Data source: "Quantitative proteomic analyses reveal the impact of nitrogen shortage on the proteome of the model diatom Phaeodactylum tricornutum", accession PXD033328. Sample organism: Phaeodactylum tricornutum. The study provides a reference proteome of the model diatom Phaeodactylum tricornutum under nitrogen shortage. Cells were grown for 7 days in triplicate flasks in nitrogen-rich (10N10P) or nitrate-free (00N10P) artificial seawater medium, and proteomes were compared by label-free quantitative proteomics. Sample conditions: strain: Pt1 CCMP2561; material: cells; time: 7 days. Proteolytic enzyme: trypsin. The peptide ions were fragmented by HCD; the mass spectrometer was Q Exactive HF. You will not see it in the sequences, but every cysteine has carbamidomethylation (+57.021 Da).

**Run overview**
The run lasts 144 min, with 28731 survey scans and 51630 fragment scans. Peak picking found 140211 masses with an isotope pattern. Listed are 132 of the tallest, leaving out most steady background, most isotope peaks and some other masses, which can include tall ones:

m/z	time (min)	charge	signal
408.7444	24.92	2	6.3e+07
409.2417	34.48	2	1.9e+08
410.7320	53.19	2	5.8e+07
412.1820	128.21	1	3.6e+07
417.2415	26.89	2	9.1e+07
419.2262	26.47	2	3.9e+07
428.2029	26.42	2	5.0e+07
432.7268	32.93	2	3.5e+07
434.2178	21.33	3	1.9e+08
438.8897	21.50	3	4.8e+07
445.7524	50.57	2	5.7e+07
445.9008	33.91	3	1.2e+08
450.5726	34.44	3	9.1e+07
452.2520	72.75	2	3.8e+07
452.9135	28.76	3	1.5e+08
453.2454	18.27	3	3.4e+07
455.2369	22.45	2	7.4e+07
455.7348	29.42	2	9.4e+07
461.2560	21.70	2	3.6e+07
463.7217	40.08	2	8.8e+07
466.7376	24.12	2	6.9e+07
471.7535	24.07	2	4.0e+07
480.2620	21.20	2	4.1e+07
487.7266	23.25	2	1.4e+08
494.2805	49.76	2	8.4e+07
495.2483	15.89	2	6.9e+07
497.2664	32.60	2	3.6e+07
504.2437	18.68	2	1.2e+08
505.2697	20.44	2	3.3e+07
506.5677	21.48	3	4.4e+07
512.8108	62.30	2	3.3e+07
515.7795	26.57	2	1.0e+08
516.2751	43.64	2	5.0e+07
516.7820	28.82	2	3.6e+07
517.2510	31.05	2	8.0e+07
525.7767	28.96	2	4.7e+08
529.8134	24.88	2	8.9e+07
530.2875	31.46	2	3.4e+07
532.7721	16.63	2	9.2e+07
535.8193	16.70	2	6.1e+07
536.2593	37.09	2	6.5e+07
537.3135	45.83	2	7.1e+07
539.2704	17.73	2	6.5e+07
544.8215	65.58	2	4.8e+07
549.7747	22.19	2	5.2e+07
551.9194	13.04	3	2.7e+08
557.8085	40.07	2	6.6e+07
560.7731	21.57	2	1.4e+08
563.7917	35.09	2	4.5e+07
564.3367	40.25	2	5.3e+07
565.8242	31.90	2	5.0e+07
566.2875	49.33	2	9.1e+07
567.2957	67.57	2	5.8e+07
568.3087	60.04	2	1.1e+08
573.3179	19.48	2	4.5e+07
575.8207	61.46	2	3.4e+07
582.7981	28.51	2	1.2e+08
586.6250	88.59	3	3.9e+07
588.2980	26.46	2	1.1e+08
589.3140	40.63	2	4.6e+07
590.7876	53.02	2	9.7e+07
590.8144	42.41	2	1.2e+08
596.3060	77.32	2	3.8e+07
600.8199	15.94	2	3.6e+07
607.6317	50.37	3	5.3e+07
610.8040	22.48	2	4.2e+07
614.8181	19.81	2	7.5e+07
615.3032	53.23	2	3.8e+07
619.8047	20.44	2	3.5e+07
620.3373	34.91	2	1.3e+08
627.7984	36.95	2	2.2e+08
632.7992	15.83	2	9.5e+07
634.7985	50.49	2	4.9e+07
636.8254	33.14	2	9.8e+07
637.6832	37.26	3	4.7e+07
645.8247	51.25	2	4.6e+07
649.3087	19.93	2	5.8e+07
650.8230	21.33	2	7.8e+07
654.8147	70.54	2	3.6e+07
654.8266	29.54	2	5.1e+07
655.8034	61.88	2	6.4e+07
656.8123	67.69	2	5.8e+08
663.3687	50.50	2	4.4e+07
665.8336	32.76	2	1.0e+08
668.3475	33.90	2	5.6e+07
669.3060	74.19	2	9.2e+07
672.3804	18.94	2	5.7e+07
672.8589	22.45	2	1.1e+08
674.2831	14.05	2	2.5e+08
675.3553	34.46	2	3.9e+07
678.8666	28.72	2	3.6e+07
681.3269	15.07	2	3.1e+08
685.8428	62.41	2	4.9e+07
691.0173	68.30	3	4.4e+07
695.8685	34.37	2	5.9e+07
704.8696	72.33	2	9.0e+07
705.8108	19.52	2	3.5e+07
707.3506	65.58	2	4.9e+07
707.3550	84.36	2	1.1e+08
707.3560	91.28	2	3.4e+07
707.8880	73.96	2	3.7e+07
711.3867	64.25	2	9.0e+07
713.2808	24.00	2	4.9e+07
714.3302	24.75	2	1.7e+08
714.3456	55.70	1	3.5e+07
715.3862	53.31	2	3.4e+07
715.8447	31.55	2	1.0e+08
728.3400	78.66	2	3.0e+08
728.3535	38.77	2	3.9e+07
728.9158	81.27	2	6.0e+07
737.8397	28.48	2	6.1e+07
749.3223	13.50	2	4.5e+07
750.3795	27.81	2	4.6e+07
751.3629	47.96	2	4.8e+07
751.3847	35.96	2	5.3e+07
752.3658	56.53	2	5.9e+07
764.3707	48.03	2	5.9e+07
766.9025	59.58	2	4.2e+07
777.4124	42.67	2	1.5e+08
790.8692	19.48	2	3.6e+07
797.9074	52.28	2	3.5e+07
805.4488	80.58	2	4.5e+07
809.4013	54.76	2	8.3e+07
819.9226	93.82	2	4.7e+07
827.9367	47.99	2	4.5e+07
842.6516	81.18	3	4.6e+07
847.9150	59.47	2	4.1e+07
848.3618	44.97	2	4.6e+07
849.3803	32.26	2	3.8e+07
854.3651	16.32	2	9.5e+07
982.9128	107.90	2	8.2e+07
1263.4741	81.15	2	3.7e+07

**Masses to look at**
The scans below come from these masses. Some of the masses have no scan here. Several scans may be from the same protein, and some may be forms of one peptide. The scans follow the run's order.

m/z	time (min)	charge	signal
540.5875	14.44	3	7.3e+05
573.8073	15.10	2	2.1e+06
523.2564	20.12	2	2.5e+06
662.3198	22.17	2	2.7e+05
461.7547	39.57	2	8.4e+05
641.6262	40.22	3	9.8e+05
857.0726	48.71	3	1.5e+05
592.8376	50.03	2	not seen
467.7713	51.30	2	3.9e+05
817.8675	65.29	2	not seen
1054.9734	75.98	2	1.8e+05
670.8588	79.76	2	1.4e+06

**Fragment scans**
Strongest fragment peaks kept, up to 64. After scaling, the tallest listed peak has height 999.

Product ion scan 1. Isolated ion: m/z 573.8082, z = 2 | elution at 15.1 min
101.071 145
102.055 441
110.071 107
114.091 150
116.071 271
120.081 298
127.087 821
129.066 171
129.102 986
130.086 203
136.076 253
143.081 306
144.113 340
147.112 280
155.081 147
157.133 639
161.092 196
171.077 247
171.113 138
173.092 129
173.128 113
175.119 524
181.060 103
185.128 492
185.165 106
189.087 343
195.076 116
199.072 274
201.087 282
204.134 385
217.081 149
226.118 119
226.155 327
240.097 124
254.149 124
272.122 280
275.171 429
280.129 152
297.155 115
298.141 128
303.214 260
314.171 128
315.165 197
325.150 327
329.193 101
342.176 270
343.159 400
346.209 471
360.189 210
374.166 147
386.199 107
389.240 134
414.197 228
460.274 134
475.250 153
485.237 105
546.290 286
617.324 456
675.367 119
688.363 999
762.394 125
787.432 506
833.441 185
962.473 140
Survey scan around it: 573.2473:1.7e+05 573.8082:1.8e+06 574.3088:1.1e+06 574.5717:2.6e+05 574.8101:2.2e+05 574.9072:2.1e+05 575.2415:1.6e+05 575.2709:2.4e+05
Best match: LAEASSQAIEK - 0.90
From: Uncharacterized protein (PHATRDRAFT_47134, B7G2L2)
Labelled peaks: imm(Q) at 101.071 | imm(E) at 102.055 | y1-H2O at 129.102 | y1-NH3 at 130.086 | y1 at 147.112 | a2 at 157.133 | b2 at 185.128 | b3 at 314.171 | y3 at 389.240 | y4 at 460.274 | y6 at 675.367 | y7 at 762.394 | y8 at 833.441 | y9 at 962.473

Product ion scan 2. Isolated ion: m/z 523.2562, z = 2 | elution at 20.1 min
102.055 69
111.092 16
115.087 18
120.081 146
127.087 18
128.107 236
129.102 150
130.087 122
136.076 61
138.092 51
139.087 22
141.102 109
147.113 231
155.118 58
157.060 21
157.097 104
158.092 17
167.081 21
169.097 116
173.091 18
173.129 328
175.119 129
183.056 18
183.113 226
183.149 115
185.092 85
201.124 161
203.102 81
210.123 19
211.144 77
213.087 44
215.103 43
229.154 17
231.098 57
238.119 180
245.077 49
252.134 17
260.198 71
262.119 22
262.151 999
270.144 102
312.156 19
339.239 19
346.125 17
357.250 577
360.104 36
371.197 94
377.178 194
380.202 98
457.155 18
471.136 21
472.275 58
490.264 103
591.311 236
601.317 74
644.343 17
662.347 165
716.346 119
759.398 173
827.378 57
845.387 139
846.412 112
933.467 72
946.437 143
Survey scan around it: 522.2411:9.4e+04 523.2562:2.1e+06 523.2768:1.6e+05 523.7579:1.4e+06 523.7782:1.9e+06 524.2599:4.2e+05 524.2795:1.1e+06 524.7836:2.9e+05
Best match: VTEDEDPLK - 0.99
From: Stearoyl-ACP desaturase (SAD, A0A1P8BJV2)
Labelled peaks: imm(E) at 102.055 | y1-H2O at 129.102 | y1-NH3 at 130.087 | y1 at 147.113 | a2 at 173.129 | b2-H2O at 183.113 | b2 at 201.124 | y2 at 260.198 | b3-H2O at 312.156 | y3-H2O at 339.239 | int. TED at 346.125 | y3 at 357.250 | int. DED at 360.104 | int. DEDP at 457.155 | y4 at 472.275 | y5 at 601.317 | y6 at 716.346 | y7-H2O at 827.378 | y7 at 845.387 | y8 at 946.437

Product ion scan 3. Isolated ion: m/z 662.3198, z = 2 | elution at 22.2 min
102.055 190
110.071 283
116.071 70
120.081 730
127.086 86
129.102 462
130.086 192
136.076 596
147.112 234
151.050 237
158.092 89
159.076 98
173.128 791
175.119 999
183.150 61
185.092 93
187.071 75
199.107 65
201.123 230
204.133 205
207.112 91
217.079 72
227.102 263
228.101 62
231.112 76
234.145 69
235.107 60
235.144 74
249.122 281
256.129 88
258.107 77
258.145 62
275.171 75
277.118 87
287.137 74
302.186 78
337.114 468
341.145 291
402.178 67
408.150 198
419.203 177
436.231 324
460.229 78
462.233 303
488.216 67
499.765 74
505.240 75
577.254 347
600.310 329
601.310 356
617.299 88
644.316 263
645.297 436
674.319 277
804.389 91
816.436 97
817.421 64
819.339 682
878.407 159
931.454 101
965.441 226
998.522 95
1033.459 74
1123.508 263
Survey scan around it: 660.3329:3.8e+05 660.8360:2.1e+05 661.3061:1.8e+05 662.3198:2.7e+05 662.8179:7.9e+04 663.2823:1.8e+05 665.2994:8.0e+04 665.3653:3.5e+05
Best match: SIGTSGFGNEQAR - 0.99
From: Saccharopine dehydrogenase NADP binding domain-containing protein (PHATRDRAFT_36377, B7G165)
Labelled peaks: imm(E) at 102.055 | imm(F) at 120.081 | y1-NH3 at 158.092 | a2 at 173.128 | y1 at 175.119 | b2 at 201.123 | b3 at 258.145 | y5 at 617.299 | y6 at 674.319 | y8 at 878.407 | y9 at 965.441 | y11 at 1123.508

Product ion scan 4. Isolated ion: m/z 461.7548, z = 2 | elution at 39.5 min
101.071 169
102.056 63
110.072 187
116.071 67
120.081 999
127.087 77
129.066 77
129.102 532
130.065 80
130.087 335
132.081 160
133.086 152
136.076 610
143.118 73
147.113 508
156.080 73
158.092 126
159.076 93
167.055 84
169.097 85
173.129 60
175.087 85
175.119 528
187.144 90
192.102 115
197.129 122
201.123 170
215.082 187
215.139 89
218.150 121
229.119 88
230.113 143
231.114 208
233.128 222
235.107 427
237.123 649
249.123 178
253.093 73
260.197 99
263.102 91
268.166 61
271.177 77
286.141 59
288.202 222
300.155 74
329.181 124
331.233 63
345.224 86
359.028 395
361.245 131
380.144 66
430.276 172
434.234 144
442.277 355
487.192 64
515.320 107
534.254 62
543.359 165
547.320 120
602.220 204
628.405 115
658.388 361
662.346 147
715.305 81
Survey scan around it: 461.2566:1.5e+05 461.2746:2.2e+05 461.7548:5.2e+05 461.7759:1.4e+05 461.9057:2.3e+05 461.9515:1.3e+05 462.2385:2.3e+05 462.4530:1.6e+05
Best match: TYDIAAIR - 0.99
From: Uncharacterized protein (PHATRDRAFT_47134, B7G2L2)
Labelled peaks: imm(Y) at 136.076 | y1-NH3 at 158.092 | y1 at 175.119 | a2 at 237.123 | y2-NH3 at 271.177 | y2 at 288.202 | int. DIA at 300.155 | b3 at 380.144 | y4 at 430.276 | y5 at 543.359 | y6 at 658.388
Another precursor seems to contribute: DAYHDLVQPAVR (3+), giving y3 at 345.224 | y4 at 442.277 | b4 at 487.192 | b5 at 602.220 | b6 at 715.305

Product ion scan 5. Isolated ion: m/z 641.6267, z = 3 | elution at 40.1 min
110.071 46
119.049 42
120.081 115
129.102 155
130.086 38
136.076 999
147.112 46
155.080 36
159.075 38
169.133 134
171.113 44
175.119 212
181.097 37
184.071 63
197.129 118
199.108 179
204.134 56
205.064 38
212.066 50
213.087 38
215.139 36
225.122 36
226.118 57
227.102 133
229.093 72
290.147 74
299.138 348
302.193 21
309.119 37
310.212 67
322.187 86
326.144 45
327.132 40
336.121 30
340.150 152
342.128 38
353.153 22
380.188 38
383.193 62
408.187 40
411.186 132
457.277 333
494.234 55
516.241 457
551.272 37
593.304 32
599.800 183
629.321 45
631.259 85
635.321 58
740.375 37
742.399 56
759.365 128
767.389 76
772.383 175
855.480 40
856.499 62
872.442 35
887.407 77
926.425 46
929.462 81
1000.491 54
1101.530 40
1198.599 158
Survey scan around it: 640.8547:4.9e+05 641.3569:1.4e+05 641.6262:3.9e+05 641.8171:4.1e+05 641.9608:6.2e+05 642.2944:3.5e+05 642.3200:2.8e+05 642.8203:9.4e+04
Best match: YYGDPEPTLDHNAQFR - 0.99
From: 3-hydroxyisobutyryl-CoA hydrolase (PTTT1_LOCUS54192, A0A8J9U0B6)
Labelled peaks: imm(H) at 110.071 | imm(F) at 120.081 | imm(Y) at 136.076 | int. PT-CO at 171.113 | y1 at 175.119 | int. PT-H2O at 181.097 | int. TL-H2O at 197.129 | int. PT at 199.108 | int. DP at 213.087 | int. TL at 215.139 | int. PE at 227.102 | a2 at 299.138 | b2-H2O at 309.119 | y2 at 322.187 | b2 at 327.132 | int. DPE at 342.128 | y9^2 at 551.272 | y10^2 at 599.800 | y5 at 635.321 | y6 at 772.383 | y7 at 887.407 | y8 at 1000.491 | y9 at 1101.530 | y10 at 1198.599

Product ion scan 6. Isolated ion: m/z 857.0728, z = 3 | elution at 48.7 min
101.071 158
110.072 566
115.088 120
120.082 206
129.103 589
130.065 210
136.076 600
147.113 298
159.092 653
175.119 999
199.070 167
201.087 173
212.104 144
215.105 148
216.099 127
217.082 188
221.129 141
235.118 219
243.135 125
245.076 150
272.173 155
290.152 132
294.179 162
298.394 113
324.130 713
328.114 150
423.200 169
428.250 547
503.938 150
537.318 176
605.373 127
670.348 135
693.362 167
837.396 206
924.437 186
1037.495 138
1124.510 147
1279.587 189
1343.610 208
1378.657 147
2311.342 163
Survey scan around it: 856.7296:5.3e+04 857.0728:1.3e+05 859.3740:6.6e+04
Best match: unknown

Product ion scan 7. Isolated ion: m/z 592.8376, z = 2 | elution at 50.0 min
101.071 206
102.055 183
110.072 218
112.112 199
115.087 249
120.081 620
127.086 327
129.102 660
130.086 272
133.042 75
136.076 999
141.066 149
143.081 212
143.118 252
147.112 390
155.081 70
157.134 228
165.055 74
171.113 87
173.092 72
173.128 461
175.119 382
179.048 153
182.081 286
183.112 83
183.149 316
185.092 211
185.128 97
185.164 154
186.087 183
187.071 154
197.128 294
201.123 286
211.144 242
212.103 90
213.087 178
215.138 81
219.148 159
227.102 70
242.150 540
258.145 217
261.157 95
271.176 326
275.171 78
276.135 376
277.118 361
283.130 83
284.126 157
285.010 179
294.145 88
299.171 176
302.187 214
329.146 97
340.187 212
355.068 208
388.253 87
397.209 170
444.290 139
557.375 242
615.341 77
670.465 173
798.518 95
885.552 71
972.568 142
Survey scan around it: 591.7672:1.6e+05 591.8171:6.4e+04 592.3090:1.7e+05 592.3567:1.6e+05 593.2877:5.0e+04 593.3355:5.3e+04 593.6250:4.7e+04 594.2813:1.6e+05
Best match: DPSSQIILVGR - 0.90
From: Saccharopine dehydrogenase NADP binding domain-containing protein (PHATRDRAFT_36377, B7G165)
Labelled peaks: imm(Q) at 101.071 | y1 at 175.119 | a2 at 185.092 | b2 at 213.087 | y4 at 444.290 | y5 at 557.375 | y6 at 670.465 | y7 at 798.518 | y8 at 885.552

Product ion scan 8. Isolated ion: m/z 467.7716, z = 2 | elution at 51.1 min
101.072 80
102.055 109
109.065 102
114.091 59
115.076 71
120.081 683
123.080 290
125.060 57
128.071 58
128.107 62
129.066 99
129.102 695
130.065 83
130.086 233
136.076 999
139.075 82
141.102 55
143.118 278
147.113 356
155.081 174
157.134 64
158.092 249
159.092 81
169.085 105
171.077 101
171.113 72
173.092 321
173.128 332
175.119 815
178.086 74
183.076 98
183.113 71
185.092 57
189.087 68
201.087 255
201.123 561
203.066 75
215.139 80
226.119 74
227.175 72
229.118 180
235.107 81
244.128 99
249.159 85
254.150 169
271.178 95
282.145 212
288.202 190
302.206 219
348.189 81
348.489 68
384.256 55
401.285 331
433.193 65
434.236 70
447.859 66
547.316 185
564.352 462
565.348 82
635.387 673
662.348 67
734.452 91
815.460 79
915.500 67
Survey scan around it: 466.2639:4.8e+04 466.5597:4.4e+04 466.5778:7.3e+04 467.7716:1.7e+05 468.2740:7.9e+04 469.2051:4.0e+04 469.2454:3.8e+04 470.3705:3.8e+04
Best match: EAVAYLLR - 0.99
From: 3-hydroxyisobutyryl-CoA hydrolase (PTTT1_LOCUS54192, A0A8J9U0B6)
Labelled peaks: a1 at 102.055 | imm(Y) at 136.076 | int. AV-CO at 143.118 | y1-NH3 at 158.092 | int. AV at 171.113 | a2 at 173.092 | y1 at 175.119 | b2-H2O at 183.076 | b2 at 201.087 | int. LL at 227.175 | int. AY at 235.107 | y2-NH3 at 271.178 | b3-H2O at 282.145 | y2 at 288.202 | int. AYL at 348.189 | y3-NH3 at 384.256 | y3 at 401.285 | y4-NH3 at 547.316 | y4 at 564.352 | y5 at 635.387 | y6 at 734.452

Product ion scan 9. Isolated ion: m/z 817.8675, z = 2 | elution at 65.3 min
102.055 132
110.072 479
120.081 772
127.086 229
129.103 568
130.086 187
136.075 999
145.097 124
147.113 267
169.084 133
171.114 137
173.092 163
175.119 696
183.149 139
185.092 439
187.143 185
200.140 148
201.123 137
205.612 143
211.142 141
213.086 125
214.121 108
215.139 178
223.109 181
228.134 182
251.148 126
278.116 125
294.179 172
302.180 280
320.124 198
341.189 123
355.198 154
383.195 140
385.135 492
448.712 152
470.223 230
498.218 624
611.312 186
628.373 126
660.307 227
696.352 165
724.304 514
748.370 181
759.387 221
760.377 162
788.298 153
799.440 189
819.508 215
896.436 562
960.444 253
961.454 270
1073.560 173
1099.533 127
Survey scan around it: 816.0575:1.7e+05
Best match: DPDGLIHVFGDM(+15.99)M(+15.99)R - 0.98
From: Stearoyl-ACP desaturase (SAD, A0A1P8BJV2)
Labelled peaks: imm(H) at 110.072 | imm(F) at 120.081 | y1 at 175.119 | a2 at 185.092 | b2 at 213.086 | int. FGD at 320.124 | b4 at 385.135 | a5 at 470.223 | b5 at 498.218 | b6 at 611.312 | y6-CH4SO at 724.304 | b7 at 748.370 | y6 at 788.298

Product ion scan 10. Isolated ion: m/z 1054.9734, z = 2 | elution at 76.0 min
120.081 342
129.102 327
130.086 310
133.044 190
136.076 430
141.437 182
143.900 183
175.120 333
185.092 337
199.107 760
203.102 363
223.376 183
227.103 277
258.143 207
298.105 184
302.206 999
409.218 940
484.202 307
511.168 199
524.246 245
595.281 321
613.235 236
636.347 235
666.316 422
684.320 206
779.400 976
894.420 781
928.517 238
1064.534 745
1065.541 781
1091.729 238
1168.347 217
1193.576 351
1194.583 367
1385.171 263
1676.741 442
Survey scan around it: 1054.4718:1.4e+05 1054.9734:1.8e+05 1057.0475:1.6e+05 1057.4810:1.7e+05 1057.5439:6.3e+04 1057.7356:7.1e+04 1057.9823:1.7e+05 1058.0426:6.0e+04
Best match: TTNDPEEQEGIDLAADFSR with an M+1 precursor - 0.95 or TTN(+0.98)DPEEQEGIDLAADFSR - 0.05
The 1 Da shift has two readings: isotope or deamidation.
From: 3-hydroxyisobutyryl-CoA hydrolase (PTTT1_LOCUS54192, A0A8J9U0B6)
Labelled peaks (first sequence): imm(F) at 120.081 | y1 at 175.120 | b2-H2O at 185.092 | int. PE-CO at 199.107 | b2 at 203.102 | int. PE at 227.103 | y3 at 409.218 | int. PEEQ at 484.202 | y4 at 524.246 | y5 at 595.281 | y6 at 666.316 | y7 at 779.400 | y8 at 894.420 | y10 at 1064.534 | y10 iso1 at 1065.541 | y11 at 1193.576 | y11 iso1 at 1194.583

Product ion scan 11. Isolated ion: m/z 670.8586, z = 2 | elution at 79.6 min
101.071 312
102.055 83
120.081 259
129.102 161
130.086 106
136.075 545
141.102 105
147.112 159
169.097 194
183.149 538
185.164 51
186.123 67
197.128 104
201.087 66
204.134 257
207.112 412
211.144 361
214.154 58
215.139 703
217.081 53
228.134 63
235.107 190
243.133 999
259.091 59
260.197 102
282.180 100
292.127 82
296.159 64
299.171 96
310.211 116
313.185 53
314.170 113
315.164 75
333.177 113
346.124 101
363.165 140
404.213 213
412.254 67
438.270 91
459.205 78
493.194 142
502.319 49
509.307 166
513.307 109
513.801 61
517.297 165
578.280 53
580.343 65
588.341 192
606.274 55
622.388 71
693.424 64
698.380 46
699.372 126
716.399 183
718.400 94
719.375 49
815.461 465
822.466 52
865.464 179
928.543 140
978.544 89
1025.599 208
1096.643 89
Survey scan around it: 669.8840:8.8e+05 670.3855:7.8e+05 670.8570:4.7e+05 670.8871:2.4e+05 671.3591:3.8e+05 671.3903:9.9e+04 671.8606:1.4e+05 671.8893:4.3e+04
Best match: AYQIFSEEILK - 0.99
From: Stearoyl-ACP desaturase (SAD, A0A1P8BJV2)
Labelled peaks: imm(Q) at 101.071 | imm(E) at 102.055 | imm(F) at 120.081 | y1-H2O at 129.102 | y1-NH3 at 130.086 | imm(Y) at 136.075 | y1 at 147.112 | a2 at 207.112 | b2 at 235.107 | y2 at 260.197 | int. SEE at 346.124 | b3 at 363.165 | int. SEEI at 459.205 | int. FSEE at 493.194 | y4 at 502.319 | y6 at 718.400 | y7 at 865.464 | y8 at 978.544
Another precursor seems to contribute: LEAPIVQALAEGK (2+), giving y2 at 204.134 | b2 at 243.133 | b3 at 314.170 | y3 at 333.177 | y4 at 404.213 | y5 at 517.297 | y8 at 815.461 | b8 at 822.466 | y9 at 928.543 | y10 at 1025.599

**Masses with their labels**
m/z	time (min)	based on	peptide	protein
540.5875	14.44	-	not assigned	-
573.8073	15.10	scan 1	LAEASSQAIEK	Uncharacterized protein (B7G2L2)
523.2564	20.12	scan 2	VTEDEDPLK	SAD
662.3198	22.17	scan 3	SIGTSGFGNEQAR	Saccharopine dehydrogenase NADP binding domain-containing protein (B7G165)
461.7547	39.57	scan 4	TYDIAAIR	Uncharacterized protein (B7G2L2)
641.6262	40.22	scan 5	YYGDPEPTLDHNAQFR	3-hydroxyisobutyryl-CoA hydrolase (A0A8J9U0B6)
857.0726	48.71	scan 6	not assigned	-
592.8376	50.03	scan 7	DPSSQIILVGR	Saccharopine dehydrogenase NADP binding domain-containing protein (B7G165)
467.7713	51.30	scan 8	EAVAYLLR	3-hydroxyisobutyryl-CoA hydrolase (A0A8J9U0B6)
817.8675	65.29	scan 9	DPDGLIHVFGDM(+15.99)M(+15.99)R	SAD
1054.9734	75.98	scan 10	TTNDPEEQEGIDLAADFSR with an M+1 precursor	3-hydroxyisobutyryl-CoA hydrolase (A0A8J9U0B6)
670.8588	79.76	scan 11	AYQIFSEEILK	SAD

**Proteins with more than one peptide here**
- Scans 1 and 4: 2 peptides of Uncharacterized protein (PHATRDRAFT_47134, B7G2L2). These scans cover residues 532-539 and 613-623 of its 705 residues.
- Scans 2, 9 and 11: 3 peptides of Stearoyl-ACP desaturase (SAD, A0A1P8BJV2). These scans cover residues 277-287, 289-302 and 390-398 of its 408 residues.
- Scans 3 and 7: 2 peptides of Saccharopine dehydrogenase NADP binding domain-containing protein (PHATRDRAFT_36377, B7G165). These scans cover residues 50-60 and 250-262 of its 413 residues.
- Scans 5, 8 and 10: 3 peptides of 3-hydroxyisobutyryl-CoA hydrolase (PTTT1_LOCUS54192, A0A8J9U0B6). These scans cover residues 161-168, 310-325 and 405-423 of its 510 residues.